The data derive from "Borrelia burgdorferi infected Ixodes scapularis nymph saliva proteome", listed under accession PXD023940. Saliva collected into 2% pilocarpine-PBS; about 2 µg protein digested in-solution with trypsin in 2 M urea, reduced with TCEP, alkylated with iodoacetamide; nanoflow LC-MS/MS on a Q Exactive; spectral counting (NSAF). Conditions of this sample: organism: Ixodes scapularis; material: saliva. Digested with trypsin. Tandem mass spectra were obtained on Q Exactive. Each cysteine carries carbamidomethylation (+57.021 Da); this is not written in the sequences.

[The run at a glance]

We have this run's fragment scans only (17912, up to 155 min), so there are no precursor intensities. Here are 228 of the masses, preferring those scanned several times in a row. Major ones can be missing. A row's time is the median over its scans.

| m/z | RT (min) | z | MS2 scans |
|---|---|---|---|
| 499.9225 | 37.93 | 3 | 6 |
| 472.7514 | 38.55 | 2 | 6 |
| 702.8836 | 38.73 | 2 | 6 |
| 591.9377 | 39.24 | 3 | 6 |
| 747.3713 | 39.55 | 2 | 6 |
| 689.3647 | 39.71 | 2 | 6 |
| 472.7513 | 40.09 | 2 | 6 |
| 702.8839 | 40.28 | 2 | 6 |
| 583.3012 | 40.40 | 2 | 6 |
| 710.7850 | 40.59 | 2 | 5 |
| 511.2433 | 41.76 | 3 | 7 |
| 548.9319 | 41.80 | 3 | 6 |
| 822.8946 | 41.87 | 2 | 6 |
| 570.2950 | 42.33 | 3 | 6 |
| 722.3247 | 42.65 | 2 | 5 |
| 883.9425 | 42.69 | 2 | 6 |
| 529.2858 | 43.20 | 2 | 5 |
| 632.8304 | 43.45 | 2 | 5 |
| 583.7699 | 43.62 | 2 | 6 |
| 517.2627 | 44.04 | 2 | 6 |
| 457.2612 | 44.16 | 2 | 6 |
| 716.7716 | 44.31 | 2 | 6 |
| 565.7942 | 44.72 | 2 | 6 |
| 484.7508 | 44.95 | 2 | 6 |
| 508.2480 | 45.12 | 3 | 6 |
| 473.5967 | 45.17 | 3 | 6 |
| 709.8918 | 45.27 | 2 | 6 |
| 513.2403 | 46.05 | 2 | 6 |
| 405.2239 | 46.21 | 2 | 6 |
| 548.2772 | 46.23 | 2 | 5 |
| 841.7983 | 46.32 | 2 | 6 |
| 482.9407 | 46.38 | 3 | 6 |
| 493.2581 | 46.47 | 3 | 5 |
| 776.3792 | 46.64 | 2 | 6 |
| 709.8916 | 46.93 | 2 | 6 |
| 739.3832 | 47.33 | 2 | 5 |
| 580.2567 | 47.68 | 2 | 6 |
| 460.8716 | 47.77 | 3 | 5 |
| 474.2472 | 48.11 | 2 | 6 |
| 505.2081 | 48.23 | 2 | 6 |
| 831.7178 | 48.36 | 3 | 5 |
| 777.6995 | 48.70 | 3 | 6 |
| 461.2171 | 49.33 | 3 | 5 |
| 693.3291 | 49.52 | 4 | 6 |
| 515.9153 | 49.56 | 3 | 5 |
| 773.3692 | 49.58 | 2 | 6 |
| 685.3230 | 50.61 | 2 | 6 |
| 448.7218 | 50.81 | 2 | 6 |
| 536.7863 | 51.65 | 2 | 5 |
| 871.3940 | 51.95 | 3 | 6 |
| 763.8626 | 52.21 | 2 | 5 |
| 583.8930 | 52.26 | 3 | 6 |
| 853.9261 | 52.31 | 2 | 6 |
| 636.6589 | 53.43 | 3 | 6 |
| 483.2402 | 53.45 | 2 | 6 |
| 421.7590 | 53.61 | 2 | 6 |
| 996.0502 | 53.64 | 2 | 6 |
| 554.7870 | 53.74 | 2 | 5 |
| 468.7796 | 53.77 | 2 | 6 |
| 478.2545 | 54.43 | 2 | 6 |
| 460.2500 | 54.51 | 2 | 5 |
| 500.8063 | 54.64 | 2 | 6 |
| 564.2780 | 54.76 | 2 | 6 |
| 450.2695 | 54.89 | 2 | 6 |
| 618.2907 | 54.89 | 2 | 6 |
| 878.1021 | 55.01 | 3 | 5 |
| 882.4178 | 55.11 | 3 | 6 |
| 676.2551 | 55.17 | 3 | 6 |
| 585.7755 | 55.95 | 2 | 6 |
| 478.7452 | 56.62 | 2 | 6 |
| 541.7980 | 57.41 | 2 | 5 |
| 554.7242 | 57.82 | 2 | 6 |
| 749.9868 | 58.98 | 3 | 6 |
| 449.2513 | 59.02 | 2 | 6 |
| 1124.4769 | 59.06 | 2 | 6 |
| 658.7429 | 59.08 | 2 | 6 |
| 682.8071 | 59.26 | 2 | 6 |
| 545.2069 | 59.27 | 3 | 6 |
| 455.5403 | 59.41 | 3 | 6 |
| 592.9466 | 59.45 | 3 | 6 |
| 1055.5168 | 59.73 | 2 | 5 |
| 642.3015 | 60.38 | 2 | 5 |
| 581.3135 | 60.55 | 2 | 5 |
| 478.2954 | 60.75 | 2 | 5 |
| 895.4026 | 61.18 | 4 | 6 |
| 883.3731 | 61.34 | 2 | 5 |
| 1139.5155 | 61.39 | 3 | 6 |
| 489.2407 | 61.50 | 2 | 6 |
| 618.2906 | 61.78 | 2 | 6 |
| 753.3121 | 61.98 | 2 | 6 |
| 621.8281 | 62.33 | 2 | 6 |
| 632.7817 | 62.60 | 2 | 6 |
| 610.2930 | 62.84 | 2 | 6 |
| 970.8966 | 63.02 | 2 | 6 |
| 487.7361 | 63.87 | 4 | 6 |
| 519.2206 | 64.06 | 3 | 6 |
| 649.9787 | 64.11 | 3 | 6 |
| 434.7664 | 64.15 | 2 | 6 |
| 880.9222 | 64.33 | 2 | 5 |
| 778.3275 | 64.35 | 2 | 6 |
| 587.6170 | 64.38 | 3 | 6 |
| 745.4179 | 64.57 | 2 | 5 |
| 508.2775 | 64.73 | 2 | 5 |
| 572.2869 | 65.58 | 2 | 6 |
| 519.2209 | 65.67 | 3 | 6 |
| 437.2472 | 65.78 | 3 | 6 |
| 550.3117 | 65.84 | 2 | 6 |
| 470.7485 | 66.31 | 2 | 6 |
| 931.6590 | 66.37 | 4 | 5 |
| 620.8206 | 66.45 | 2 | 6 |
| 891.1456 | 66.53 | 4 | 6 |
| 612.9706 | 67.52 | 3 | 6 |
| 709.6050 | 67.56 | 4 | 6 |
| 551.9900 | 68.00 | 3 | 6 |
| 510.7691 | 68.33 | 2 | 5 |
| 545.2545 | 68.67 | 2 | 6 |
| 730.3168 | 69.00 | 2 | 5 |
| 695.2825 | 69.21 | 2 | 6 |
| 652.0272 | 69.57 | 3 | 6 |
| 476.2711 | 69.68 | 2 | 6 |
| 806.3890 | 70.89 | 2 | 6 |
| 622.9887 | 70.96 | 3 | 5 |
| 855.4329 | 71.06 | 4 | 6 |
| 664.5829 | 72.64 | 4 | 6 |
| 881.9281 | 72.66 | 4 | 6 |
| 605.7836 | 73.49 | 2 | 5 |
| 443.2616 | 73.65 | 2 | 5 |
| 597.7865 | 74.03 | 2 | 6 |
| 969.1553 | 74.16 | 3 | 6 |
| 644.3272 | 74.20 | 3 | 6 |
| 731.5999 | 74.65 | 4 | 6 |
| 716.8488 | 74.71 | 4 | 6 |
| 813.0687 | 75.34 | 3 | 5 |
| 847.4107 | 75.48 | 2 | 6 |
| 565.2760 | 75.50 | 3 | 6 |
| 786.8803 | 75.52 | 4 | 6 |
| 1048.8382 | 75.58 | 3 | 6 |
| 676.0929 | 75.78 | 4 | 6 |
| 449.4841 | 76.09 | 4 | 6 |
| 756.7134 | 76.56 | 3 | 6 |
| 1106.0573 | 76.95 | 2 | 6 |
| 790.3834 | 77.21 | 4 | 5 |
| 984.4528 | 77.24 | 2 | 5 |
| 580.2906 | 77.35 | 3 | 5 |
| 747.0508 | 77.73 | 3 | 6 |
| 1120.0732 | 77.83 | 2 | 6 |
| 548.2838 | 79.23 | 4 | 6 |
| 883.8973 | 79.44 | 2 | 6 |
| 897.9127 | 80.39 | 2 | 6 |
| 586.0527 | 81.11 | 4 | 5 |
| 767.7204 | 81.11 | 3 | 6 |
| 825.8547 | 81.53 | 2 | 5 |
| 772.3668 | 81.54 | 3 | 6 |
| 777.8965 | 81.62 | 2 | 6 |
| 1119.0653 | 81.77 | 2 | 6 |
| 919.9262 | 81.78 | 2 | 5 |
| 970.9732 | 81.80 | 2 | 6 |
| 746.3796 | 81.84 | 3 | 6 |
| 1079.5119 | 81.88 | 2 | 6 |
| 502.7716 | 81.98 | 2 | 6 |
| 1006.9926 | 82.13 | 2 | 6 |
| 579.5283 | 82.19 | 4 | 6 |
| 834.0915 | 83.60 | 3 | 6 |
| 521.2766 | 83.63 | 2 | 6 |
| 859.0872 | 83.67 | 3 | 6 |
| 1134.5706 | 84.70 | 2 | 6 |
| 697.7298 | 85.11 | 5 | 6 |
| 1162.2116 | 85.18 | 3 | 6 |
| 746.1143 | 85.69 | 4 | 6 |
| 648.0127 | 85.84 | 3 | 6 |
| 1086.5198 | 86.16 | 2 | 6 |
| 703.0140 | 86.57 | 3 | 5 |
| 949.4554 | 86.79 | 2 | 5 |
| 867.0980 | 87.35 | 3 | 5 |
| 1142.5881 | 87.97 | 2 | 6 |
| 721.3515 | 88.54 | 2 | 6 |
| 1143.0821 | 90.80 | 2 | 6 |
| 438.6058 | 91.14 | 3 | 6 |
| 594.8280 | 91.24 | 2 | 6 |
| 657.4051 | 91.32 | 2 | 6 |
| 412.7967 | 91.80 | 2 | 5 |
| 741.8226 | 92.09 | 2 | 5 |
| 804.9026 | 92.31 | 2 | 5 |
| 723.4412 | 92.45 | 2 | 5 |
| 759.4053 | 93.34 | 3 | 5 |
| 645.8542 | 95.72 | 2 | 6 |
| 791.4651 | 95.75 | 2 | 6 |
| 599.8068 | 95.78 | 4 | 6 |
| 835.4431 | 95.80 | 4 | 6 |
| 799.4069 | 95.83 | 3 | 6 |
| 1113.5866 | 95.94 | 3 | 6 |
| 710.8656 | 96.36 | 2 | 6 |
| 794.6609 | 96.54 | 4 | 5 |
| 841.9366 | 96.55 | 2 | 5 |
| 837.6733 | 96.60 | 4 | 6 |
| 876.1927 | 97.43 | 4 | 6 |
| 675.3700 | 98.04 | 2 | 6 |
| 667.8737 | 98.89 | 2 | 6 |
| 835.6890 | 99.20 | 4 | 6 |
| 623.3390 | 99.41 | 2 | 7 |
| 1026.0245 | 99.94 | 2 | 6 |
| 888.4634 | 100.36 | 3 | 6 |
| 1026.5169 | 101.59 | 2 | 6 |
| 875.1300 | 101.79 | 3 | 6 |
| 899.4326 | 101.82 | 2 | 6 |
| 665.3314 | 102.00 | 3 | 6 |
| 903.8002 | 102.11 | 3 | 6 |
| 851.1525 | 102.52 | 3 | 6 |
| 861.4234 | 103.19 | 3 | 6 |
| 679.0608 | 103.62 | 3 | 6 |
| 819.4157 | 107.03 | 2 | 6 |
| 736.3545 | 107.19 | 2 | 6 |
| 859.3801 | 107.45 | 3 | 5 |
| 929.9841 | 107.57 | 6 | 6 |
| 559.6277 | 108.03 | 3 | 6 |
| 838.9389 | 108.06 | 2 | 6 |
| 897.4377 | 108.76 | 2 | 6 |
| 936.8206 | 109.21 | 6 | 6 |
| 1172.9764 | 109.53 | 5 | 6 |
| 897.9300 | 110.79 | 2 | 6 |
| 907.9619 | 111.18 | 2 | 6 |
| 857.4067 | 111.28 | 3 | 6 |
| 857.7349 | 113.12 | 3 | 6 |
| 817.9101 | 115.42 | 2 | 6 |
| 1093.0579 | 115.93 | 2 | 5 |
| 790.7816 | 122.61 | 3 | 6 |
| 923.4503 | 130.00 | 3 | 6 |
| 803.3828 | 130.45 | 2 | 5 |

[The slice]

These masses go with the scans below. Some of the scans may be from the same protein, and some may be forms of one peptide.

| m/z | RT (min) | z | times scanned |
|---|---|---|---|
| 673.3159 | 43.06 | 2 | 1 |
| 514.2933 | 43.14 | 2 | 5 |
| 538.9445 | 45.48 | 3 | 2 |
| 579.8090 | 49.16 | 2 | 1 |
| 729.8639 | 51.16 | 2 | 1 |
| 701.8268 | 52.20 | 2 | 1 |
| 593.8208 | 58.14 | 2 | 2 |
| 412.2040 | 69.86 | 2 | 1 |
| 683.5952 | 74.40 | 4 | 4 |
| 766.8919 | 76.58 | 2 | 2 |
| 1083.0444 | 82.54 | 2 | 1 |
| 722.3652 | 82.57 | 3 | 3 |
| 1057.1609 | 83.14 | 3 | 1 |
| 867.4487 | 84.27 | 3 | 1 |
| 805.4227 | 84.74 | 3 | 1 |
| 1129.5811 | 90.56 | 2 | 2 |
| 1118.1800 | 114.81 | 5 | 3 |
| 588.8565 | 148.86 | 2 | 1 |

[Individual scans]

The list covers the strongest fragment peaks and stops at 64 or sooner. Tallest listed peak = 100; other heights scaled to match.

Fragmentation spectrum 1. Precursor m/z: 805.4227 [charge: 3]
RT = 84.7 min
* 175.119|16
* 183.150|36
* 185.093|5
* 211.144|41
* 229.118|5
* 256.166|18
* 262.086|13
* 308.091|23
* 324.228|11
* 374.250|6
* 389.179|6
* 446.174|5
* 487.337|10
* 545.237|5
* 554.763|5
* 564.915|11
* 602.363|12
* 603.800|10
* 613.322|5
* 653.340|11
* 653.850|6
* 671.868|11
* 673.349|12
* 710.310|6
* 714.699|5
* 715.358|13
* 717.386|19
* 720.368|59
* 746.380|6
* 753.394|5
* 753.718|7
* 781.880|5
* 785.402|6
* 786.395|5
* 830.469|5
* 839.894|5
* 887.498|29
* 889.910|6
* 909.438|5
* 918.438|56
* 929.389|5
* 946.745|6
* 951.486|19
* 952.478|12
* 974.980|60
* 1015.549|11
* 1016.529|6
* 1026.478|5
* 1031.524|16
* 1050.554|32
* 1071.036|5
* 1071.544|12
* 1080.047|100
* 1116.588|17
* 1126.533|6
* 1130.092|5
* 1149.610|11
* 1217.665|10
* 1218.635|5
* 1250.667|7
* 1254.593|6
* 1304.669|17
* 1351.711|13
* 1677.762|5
Top candidate: GVVPLLGTDEESTTQGLDDLAKR, 99%
Ion assignments: 1080.047 = y20++; 974.980 = y18++; 720.368 = y20+++; 918.438 = y17++; 211.144 = int(PL); 183.150 = int(PL-CO); 887.498 = y8; 717.386 = y6; 256.166 = b3; 1116.588 = y10; 1304.669 = y12; 1031.524 = y19++; 175.119 = y1; 1071.544 = y20-NH3++; 602.363 = y5; 1015.549 = y9; 324.228 = int(PLL); 487.337 = y4; 1217.665 = y11; 374.250 = y3; 889.910 = y16++; 909.438 = y17-H2O++; 753.394 = y21+++; 229.118 = int(LD); 830.469 = y7; 1677.762 = y15; 1071.036 = y20-H2O++; 781.880 = y14++

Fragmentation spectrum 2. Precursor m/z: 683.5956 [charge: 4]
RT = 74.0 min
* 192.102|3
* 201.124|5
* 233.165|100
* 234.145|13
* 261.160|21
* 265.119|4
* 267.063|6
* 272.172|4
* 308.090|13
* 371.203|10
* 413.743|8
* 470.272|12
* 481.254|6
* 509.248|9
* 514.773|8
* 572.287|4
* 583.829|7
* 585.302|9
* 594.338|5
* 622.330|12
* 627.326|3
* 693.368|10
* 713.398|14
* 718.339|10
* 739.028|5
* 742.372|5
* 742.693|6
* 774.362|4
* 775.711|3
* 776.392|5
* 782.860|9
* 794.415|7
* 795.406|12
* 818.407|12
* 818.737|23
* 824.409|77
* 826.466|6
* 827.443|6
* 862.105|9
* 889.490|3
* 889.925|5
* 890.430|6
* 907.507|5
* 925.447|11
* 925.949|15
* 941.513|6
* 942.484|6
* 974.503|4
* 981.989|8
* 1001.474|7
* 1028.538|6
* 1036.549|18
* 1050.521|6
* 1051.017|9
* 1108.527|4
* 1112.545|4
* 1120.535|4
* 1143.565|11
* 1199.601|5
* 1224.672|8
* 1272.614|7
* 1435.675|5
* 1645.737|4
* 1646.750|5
Top candidate: LREAEARLMFNQALSAVHYCHSK, 75%
Ion assignments: 234.145 = y2; 470.272 = b4; 371.203 = y3; 1272.614 = y11

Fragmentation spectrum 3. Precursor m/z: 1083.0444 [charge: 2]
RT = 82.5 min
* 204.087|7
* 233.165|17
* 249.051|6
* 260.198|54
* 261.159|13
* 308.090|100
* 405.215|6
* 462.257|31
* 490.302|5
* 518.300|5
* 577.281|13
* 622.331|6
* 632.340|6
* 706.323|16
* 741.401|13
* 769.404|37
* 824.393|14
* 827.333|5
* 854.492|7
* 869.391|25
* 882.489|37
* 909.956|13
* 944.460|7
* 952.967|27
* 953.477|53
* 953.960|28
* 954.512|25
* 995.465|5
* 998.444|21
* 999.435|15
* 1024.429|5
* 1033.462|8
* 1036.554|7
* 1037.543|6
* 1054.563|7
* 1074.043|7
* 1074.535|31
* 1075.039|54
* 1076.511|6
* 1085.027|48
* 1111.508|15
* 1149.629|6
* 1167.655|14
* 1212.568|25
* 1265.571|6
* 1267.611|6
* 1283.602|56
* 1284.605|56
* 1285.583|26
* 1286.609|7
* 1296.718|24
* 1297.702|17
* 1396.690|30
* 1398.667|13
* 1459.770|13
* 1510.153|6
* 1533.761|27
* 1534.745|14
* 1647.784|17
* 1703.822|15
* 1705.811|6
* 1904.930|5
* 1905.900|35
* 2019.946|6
Top candidate: FISGLNHLATLEYEDSDIK, 75%
Ion assignments: 1284.605 = y11 13C; 1283.602 = y11; 260.198 = y2; 1075.039 = parent-NH3++ 13C; 953.477 = y17++ 13C; 769.404 = b7; 882.489 = b8; 1905.900 = b17; 1074.535 = parent-NH3++; 462.257 = y4; 1396.690 = y12; 952.967 = y17++; 1533.761 = y13; 1212.568 = y10; 869.391 = y7; 1296.718 = b12; 998.444 = y8; 233.165 = a2; 1647.784 = y14; 706.323 = y6; 1703.822 = b15; 1111.508 = y9; 824.393 = y14++; 1167.655 = b11; 261.159 = b2; 577.281 = y5; 1459.770 = b13; 1054.563 = b10; 854.492 = a8; 1036.554 = b10-H2O; 1074.043 = parent-H2O++; 944.460 = b17-H2O++; 1149.629 = b11-H2O; 1265.571 = y11-H2O; 405.215 = b4; 632.340 = b6; 1037.543 = b10-NH3; 518.300 = b5; 490.302 = a5; 1904.930 = y17

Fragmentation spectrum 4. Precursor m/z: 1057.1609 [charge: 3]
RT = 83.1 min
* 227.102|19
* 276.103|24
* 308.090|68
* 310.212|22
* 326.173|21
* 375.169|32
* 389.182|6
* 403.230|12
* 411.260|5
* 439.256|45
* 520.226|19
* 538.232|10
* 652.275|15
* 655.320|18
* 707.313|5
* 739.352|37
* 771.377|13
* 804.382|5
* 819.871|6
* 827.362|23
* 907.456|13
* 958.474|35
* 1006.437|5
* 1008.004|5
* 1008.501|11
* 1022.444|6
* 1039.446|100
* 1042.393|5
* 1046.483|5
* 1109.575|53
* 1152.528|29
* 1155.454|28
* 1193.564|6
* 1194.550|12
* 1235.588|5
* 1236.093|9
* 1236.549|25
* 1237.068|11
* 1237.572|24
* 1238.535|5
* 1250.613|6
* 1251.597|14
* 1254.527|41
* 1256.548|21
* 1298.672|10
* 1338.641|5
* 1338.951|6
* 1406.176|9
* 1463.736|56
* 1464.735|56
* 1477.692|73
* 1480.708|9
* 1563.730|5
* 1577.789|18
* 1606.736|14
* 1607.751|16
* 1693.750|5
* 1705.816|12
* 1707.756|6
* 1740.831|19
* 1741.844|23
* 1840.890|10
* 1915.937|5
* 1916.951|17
Top candidate: YASCCQQSGIVPIVEPEVLPDGDHDLDR, 90%
Ion assignments: 1039.446 = y9; 1477.692 = y13; 439.256 = int(PIVE); 1254.527 = b11; 739.352 = y13++; 958.474 = y17++; 1152.528 = y10; 1155.454 = b10; 827.362 = y7; 310.212 = int(IVP); 326.173 = int(VEP); 520.226 = y9++; 655.320 = y5; 1607.751 = y14 13C; 1251.597 = y11; 1606.736 = y14; 1705.816 = y15; 403.230 = y3; 1008.501 = y18++ 13C; 1915.937 = y17; 1563.730 = b14; 1008.004 = y18++

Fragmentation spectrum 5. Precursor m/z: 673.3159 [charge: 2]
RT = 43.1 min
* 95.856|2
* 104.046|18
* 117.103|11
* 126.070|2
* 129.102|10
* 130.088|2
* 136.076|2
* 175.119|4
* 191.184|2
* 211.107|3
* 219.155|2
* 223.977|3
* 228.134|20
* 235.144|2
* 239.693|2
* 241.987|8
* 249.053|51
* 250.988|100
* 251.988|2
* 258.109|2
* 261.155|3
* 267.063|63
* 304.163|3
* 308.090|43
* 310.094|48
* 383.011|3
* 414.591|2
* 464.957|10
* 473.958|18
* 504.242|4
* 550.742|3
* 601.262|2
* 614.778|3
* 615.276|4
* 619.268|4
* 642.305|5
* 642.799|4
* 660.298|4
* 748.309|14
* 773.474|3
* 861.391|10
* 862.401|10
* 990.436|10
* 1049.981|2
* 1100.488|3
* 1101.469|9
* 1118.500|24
Top candidate: VQQELEDAEER, 99%
Ion assignments: 1118.500 = y9; 228.134 = b2; 748.309 = y6; 862.401 = y7 13C; 990.436 = y8; 861.391 = y7; 1101.469 = y9-NH3; 619.268 = y5; 615.276 = y10-H2O++ 13C; 504.242 = y4; 175.119 = y1; 1100.488 = y9-H2O; 211.107 = b2-NH3; 614.778 = y10-H2O++; 304.163 = y2; 550.742 = y9-H2O++; 601.262 = y5-H2O

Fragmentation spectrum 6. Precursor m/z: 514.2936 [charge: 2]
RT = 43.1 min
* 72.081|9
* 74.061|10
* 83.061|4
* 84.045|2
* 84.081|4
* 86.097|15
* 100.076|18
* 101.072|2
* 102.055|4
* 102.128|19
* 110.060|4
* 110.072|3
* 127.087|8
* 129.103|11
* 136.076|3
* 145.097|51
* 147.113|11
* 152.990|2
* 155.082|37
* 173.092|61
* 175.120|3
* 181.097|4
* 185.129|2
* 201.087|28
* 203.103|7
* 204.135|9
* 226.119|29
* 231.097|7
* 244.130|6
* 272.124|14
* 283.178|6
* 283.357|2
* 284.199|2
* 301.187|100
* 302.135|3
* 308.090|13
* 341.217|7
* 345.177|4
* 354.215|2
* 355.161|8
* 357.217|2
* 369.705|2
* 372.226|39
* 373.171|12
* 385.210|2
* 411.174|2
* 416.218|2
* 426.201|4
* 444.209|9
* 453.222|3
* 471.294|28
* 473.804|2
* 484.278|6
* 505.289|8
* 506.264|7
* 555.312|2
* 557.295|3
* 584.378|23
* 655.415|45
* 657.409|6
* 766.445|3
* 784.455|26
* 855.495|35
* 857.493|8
Top candidate: ATAEAIVAPGK, 99%
Ion assignments: 301.187 = y3; 173.092 = b2; 145.097 = a2; 655.415 = y7; 372.226 = y4; 155.082 = b2-H2O; 855.495 = y9; 226.119 = b3-H2O; 471.294 = y5; 201.087 = int(AE); 784.455 = y8; 584.378 = y6; 86.097 = Imm-L/I; 272.124 = int(AEA); 373.171 = b4; 129.103 = y1-H2O; 147.113 = y1; 74.061 = Imm-T; 204.135 = y2; 72.081 = Imm-V; 444.209 = b5; 355.161 = b4-H2O; 505.289 = parent-H2O++; 283.178 = y3-H2O; 244.130 = b3; 345.177 = a4; 102.055 = Imm-E; 84.081 = Imm-K-NH3; 426.201 = b5-H2O; 557.295 = b6; 766.445 = y8-H2O; 302.135 = int(TAE); 385.210 = int(AEAI); 284.199 = int(AIV); 185.129 = int(AI); 354.215 = y4-H2O; 84.045 = Imm-E-H2O

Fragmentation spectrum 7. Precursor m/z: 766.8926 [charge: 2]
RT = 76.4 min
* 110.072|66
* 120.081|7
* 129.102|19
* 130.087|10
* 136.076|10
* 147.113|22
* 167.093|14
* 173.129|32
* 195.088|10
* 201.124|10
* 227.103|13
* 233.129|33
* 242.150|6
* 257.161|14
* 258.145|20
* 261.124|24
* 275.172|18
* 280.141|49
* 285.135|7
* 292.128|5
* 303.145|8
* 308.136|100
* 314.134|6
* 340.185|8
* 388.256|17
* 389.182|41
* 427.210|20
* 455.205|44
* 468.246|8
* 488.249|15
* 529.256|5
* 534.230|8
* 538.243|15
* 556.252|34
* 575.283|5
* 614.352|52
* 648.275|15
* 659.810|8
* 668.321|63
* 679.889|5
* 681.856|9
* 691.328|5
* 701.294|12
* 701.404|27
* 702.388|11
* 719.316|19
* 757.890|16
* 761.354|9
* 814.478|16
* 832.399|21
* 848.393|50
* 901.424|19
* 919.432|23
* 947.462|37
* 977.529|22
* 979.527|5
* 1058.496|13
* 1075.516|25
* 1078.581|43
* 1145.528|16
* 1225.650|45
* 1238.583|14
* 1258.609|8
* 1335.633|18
Top candidate: [+42.0106]-AGHFTYLSPELQK, 99%
Ion assignments: 308.136 = b3; 110.072 = Imm-H; 614.352 = y5; 280.141 = a3; 1225.650 = y10; 455.205 = b4; 1078.581 = y9; 556.252 = b5; 173.129 = int(LS-CO); 919.432 = b8; 147.113 = y1; 977.529 = y8; 832.399 = b7; 427.210 = a4; 258.145 = y2-NH3; 901.424 = b8-H2O; 719.316 = b6; 129.102 = y1-H2O; 275.172 = y2; 388.256 = y3; 757.890 = parent-H2O++; 1145.528 = b10; 538.243 = b5-H2O; 167.093 = int(GH-CO); 257.161 = y2-H2O; 227.103 = int(PE); 195.088 = int(GH); 136.076 = Imm-Y; 201.124 = int(LS); 130.087 = y1-NH3; 681.856 = y11++; 1258.609 = b11; 468.246 = int(PELQ); 340.185 = int(PEL); 285.135 = int(HF); 120.081 = Imm-F; 242.150 = int(LQ); 314.134 = int(SPE)

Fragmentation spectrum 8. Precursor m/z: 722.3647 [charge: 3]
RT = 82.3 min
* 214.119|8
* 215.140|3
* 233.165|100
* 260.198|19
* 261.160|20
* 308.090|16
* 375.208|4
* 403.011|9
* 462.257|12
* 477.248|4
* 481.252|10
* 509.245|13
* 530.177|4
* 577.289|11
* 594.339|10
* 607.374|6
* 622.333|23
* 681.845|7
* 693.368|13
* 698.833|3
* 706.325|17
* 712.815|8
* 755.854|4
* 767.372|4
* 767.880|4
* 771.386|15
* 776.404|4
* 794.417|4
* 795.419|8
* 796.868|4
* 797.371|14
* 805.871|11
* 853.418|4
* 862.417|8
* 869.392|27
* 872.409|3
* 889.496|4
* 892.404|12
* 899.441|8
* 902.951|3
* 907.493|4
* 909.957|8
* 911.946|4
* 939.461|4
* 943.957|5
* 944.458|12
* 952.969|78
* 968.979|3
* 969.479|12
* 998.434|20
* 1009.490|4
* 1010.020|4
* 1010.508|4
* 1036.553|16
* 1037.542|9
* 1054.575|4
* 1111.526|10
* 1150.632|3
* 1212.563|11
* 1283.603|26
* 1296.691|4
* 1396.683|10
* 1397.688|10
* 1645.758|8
Top candidate: FISGLNHLATLEYEDSDIK, 75%
Ion assignments: 233.165 = a2; 952.969 = y17++; 869.392 = y7; 1283.603 = y11; 998.434 = y8; 261.160 = b2; 260.198 = y2; 706.325 = y6; 1036.553 = b10-H2O; 462.257 = y4; 944.458 = b17-H2O++; 1212.563 = y10; 577.289 = y5; 1397.688 = y12 13C; 1396.683 = y12; 1111.526 = y9; 1037.542 = b10-NH3; 943.957 = y17-H2O++; 767.880 = y13++ 13C; 1054.575 = b10; 767.372 = y13++; 1296.691 = b12; 215.140 = int(TL); 1150.632 = b11-NH3

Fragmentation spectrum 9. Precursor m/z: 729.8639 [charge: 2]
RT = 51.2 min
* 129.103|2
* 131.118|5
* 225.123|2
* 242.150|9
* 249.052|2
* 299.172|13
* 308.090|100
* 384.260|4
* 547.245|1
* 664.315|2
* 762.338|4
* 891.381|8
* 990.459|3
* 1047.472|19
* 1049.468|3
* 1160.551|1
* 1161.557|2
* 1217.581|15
Top candidate: LQGIGVENTEENR, 99%
Ion assignments: 1047.472 = y9; 1217.581 = y11; 299.172 = b3; 242.150 = b2; 891.381 = y7; 762.338 = y6; 990.459 = y8; 225.123 = b2-NH3; 664.315 = y12-H2O++; 547.245 = y4; 1160.551 = y10

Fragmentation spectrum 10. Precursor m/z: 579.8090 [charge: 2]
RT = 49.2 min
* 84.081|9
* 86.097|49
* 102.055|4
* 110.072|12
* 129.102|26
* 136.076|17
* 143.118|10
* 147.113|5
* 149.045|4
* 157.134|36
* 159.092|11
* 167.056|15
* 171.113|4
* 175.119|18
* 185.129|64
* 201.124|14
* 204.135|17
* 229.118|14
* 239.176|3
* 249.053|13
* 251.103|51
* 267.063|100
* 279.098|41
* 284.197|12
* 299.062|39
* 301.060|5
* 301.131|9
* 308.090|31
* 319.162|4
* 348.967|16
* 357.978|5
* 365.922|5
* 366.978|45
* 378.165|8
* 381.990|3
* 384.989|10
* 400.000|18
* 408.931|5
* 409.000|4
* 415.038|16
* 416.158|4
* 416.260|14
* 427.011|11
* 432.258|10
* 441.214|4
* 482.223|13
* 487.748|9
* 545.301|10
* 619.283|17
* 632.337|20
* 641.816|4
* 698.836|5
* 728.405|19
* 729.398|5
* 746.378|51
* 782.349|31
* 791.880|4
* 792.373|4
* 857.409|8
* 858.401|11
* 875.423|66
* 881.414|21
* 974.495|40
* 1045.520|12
Top candidate: LAVENSELQR, 99%
Ion assignments: 875.423 = y7; 185.129 = b2; 746.378 = y6; 86.097 = Imm-L/I; 974.495 = y8; 157.134 = a2; 632.337 = y5; 175.119 = y1; 416.260 = y3; 1045.520 = y9; 284.197 = b3; 858.401 = y7-NH3; 545.301 = y4; 487.748 = y8++; 857.409 = y7-H2O; 102.055 = Imm-E

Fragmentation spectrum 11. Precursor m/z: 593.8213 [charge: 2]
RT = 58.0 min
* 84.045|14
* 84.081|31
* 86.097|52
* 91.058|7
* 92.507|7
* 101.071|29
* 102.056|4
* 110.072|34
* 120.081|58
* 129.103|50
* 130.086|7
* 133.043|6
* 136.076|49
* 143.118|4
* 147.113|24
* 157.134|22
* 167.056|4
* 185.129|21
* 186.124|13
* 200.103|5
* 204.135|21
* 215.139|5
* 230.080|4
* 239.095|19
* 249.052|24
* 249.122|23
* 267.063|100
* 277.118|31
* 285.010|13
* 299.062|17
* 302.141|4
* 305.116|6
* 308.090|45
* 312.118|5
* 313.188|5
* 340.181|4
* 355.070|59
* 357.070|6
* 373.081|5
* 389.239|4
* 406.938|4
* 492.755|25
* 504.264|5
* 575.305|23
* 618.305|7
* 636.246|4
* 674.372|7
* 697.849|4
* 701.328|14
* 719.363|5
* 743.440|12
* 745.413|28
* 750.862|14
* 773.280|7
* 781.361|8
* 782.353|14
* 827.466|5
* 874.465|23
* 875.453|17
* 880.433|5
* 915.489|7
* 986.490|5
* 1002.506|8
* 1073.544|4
Top candidate: LAQEAVADLEK, 99%
Ion assignments: 86.097 = Imm-L/I; 129.103 = y1-H2O; 84.081 = Imm-K-NH3; 101.071 = Imm-Q; 745.413 = y7; 492.755 = y9-H2O++; 147.113 = y1; 575.305 = y5; 874.465 = y8; 157.134 = a2; 185.129 = b2; 84.045 = Imm-E-H2O; 781.361 = b8-NH3; 1002.506 = y9; 130.086 = y1-NH3; 674.372 = y6; 504.264 = y4; 313.188 = b3; 389.239 = y3; 1073.544 = y10; 102.056 = Imm-E

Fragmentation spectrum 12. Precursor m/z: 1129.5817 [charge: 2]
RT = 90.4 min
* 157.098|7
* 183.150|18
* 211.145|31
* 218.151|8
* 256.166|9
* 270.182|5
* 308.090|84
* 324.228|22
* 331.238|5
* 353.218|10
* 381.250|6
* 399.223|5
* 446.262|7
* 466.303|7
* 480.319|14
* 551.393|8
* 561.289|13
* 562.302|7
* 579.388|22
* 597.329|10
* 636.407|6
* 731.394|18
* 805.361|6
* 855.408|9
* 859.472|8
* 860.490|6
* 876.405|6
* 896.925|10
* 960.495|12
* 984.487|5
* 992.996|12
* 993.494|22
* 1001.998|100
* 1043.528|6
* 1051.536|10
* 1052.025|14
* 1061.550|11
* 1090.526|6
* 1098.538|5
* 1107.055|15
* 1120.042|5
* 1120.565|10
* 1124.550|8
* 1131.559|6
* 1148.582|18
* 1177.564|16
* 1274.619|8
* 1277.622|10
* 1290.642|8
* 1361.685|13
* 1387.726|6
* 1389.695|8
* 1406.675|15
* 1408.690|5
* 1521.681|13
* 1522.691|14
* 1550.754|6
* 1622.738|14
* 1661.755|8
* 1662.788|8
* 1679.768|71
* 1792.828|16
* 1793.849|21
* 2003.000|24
Compared with scan 1, the neutral mass is about 156.10 Da lighter. Recurring here: that scan's b3. Moved by the same mass: that scan's y3 to 218.151 (y2 here), y4 to 331.238 (y3 here), y5 to 446.262 (y4 here), y6 to 561.289 (y5 here), y8 to 731.394 (y7 here).
Top candidate: GVVPLLGTDEESTTQGLDDLAK, 90%
Ion assignments: 1001.998 = y19++; 1679.768 = y16; 211.145 = int(PL); 2003.000 = y19; 324.228 = int(PLL); 579.388 = b6; 993.494 = y19-NH3++; 1148.582 = y11; 183.150 = int(PL-CO); 731.394 = y7; 1792.828 = y17; 1406.675 = y13; 1622.738 = y15; 1522.691 = y14 13C; 1521.681 = y14; 561.289 = y5; 992.996 = y19-H2O++; 960.495 = y9; 1061.550 = y10; 597.329 = int(PLLGTD); 1120.565 = parent-H2O++; 1277.622 = y12; 1051.536 = y20++; 896.925 = y17++; 353.218 = b4; 256.166 = b3; 218.151 = y2; 551.393 = a6; 1661.755 = y16-H2O; 157.098 = b2; 466.303 = b5; 446.262 = y4; 381.250 = int(PLLG); 1043.528 = y10-H2O; 636.407 = b7; 1131.559 = y11-NH3; 331.238 = y3

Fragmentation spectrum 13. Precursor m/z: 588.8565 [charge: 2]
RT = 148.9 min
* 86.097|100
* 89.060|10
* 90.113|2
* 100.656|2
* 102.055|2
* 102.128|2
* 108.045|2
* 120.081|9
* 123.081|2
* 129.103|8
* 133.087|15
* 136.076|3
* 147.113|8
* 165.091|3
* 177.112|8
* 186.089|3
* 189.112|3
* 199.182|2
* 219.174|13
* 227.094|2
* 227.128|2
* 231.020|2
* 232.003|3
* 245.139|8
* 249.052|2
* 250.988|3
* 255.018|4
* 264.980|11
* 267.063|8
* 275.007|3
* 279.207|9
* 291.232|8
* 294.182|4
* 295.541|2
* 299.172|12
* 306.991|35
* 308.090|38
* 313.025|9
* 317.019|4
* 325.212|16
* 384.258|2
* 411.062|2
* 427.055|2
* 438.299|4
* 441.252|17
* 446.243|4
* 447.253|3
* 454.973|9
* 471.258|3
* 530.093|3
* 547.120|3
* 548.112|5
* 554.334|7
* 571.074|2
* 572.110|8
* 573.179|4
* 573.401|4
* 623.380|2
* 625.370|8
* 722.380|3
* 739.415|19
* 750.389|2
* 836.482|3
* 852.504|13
Top candidate: unidentified

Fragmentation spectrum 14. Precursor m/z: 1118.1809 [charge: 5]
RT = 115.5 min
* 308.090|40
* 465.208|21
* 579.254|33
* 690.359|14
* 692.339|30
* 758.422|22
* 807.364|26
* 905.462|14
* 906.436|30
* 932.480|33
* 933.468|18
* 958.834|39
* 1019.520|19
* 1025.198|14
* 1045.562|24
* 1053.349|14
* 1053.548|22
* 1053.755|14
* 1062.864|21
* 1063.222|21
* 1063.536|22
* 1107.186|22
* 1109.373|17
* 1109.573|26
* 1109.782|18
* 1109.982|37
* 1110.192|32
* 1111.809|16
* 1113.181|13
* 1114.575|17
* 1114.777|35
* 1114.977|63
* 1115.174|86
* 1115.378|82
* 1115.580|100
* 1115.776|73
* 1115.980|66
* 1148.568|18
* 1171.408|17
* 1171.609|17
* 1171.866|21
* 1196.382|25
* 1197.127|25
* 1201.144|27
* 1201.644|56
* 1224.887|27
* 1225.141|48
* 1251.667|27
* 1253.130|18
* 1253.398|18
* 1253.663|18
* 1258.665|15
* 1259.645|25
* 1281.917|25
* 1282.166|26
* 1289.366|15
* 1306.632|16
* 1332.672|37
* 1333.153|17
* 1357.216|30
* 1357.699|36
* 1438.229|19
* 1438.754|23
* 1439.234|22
Top candidate: no reliable match

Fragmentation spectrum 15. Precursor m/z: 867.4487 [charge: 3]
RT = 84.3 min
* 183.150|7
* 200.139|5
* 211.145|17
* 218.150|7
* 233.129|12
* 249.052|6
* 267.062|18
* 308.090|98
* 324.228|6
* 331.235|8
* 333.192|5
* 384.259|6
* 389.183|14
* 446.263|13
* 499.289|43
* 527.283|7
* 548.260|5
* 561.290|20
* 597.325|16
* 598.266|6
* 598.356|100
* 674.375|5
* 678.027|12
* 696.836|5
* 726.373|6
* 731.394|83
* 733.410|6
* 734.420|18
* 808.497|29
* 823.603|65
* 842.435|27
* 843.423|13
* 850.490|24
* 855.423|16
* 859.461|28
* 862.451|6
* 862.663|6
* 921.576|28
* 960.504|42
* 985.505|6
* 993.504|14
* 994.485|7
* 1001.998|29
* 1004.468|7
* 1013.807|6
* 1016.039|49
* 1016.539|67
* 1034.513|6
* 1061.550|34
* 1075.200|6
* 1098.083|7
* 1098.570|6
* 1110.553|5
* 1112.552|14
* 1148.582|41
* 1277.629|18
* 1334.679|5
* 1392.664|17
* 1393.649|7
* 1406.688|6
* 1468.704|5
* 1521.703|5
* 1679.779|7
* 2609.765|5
Compared with scan 12, the neutral mass is about 342.18 Da heavier. The peaks in common include scan 12's y7, y9, y10, y11, y12, y14, y16 and y19++. Moved by the same mass: scan 12's b3 to 598.356 (b6 here), b5 to 808.497 (b8 here), b6 to 921.576 (b9 here).
Top candidate: VDKGVVPLLGTDEESTTQGLDDLAK, 99%
Ion assignments: 598.356 = b6; 731.394 = y7; 499.289 = b5; 960.504 = y9; 1148.582 = y11; 1061.550 = y10; 1001.998 = y19++; 808.497 = b8; 859.461 = y8; 921.576 = b9; 842.435 = y8-NH3; 561.290 = y5; 1277.629 = y12; 211.145 = int(PL); 597.325 = int(PLLGTD); 446.263 = y4; 331.235 = y3; 183.150 = int(PL-CO); 1679.779 = y16; 218.150 = y2; 862.451 = b17-H2O++; 324.228 = int(PLL); 1521.703 = y14; 200.139 = y2-H2O; 674.375 = y6

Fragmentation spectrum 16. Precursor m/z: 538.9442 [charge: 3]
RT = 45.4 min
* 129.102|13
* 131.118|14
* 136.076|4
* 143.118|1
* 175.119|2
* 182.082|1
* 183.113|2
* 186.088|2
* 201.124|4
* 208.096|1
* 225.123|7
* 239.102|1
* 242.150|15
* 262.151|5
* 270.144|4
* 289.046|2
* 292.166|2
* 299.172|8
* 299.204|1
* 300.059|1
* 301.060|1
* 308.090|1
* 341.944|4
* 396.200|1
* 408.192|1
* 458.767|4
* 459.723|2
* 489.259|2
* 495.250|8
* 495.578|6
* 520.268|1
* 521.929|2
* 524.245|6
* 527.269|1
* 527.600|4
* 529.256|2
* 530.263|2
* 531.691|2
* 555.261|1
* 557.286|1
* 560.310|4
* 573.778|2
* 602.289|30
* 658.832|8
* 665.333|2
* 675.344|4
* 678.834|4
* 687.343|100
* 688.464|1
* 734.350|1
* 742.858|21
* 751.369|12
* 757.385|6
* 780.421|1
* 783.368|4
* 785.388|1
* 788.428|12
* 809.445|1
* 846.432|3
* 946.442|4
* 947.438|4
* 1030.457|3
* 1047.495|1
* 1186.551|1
Top candidate: LQGIGVENTEENRR, 99%
Ion assignments: 687.343 = y12++; 602.289 = y10++; 742.858 = y13-NH3++; 242.150 = b2; 751.369 = y13++; 658.832 = y11++; 299.172 = b3; 225.123 = b2-NH3; 524.245 = y8++; 678.834 = y12-NH3++; 1030.457 = y8-NH3; 175.119 = y1; 573.778 = y9++; 459.723 = y7++; 186.088 = int(QG); 1186.551 = y10-NH3

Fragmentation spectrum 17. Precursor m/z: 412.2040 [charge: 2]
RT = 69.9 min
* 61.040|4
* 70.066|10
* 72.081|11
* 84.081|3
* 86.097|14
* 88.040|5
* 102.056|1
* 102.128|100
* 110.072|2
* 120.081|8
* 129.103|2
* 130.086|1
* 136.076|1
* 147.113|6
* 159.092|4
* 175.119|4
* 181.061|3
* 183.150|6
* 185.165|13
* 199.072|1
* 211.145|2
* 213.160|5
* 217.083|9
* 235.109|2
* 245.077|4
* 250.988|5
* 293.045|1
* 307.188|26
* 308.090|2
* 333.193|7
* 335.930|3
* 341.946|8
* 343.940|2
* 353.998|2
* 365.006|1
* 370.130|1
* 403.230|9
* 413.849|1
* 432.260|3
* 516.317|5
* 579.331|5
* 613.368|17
Top candidate: unknown

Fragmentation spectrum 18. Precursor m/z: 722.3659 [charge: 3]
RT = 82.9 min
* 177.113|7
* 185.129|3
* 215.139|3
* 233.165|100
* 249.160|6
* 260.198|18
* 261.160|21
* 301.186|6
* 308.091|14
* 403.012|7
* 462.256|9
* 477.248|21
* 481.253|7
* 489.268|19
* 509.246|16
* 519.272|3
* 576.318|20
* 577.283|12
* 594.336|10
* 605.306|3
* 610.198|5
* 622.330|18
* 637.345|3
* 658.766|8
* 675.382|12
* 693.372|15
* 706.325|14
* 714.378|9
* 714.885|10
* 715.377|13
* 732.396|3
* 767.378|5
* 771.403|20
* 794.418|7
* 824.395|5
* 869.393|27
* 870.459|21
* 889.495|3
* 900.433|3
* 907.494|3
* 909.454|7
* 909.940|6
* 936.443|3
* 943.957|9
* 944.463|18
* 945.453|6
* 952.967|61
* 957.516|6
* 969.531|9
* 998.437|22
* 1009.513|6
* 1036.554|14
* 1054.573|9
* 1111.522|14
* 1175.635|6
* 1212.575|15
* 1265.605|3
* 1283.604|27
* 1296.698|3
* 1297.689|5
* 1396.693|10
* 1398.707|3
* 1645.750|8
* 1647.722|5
Top candidate: FISGLNHLATLEYEDSDIK, 75%
Ion assignments: 233.165 = a2; 952.967 = y17++; 869.393 = y7; 1283.604 = y11; 998.437 = y8; 261.160 = b2; 260.198 = y2; 944.463 = y17-NH3++; 1212.575 = y10; 1036.554 = b10-H2O; 706.325 = y6; 1111.522 = y9; 577.283 = y5; 1396.693 = y12; 462.256 = y4; 1054.573 = b10; 943.957 = y17-H2O++; 909.454 = y16++; 1009.513 = y18++; 824.395 = y14++; 767.378 = y13++; 1265.605 = y11-H2O; 1296.698 = b12; 185.129 = int(LA); 215.139 = int(TL); 519.272 = b10-NH3++

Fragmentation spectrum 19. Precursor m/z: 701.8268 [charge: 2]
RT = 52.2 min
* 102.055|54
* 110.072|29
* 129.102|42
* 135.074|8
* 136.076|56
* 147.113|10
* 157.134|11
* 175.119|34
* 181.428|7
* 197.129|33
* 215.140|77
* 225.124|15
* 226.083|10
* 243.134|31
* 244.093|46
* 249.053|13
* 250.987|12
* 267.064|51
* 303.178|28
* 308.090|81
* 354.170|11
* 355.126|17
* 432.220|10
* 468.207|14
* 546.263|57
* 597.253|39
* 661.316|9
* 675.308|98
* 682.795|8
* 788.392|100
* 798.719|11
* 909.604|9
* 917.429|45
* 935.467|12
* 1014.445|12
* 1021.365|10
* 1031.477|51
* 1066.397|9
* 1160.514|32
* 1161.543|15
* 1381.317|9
Top candidate: ELENELENEQR, 99%
Ion assignments: 788.392 = y6; 675.308 = y5; 215.140 = a2; 546.263 = y4; 102.055 = a1; 1031.477 = y8; 244.093 = int(EN); 917.429 = y7; 597.253 = b5-H2O; 175.119 = y1; 1160.514 = y9; 243.134 = b2; 303.178 = y2; 225.124 = b2-H2O; 468.207 = b4-H2O; 1014.445 = y8-NH3; 354.170 = b3-H2O; 432.220 = y3; 226.083 = int(EN-H2O)

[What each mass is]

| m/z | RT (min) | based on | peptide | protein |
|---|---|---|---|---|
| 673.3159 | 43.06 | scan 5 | VQQELEDAEER | Putative myosin class i heavy chain (A0A4D5S0C3) |
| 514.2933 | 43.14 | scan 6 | ATAEAIVAPGK | Fructose-bisphosphate aldolase (B7Q5H9) |
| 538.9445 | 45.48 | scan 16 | LQGIGVENTEENRR | Fructose-bisphosphate aldolase (B7Q5H9) |
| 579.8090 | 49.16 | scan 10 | LAVENSELQR | Putative myosin class i heavy chain (A0A4D5S0C3) |
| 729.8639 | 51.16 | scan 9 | LQGIGVENTEENR | Fructose-bisphosphate aldolase (B7Q5H9) |
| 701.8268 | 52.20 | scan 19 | ELENELENEQR | Putative myosin class i heavy chain (A0A4D5S0C3) |
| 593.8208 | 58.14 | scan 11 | LAQEAVADLEK | Putative myosin class i heavy chain (A0A4D5S0C3) |
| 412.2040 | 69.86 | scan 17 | unknown | - |
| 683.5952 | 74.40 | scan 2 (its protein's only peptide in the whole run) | LREAEARLMFNQALSAVHYCHSK (uncertain) | non-specific serine/threonine protein kinase (G1U7P4), if the peptide is right (rests on one peptide) |
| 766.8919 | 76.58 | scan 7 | [+42.0106]-AGHFTYLSPELQK | Fructose-bisphosphate aldolase (B7Q5H9) |
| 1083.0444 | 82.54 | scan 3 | FISGLNHLATLEYEDSDIK (uncertain) | - |
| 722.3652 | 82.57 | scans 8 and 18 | FISGLNHLATLEYEDSDIK (uncertain) | - |
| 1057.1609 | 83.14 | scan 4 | YASCCQQSGIVPIVEPEVLPDGDHDLDR | Fructose-bisphosphate aldolase (B7Q5H9) |
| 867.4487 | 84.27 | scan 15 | VDKGVVPLLGTDEESTTQGLDDLAK | Fructose-bisphosphate aldolase (B7Q5H9) |
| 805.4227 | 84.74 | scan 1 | GVVPLLGTDEESTTQGLDDLAKR | Fructose-bisphosphate aldolase (B7Q5H9) |
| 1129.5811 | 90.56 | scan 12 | GVVPLLGTDEESTTQGLDDLAK | Fructose-bisphosphate aldolase (B7Q5H9) |
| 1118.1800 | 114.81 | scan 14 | unknown | - |
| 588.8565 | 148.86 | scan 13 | unknown | - |

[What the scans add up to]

- Scans 1, 4, 6, 7, 9, 12, 15 and 16: 8 peptides of Fructose-bisphosphate aldolase (IscW_ISCW011371, B7Q5H9). These scans cover residues 2-14, 18-28, 44-57, 109-134 and 174-201 of its 364 residues.
- Scans 5, 10, 11 and 19: 4 peptides of Putative myosin class i heavy chain (A0A4D5S0C3). These scans cover residues 1056-1066, 1275-1284, 1816-1826 and 1894-1904 of its 1939 residues.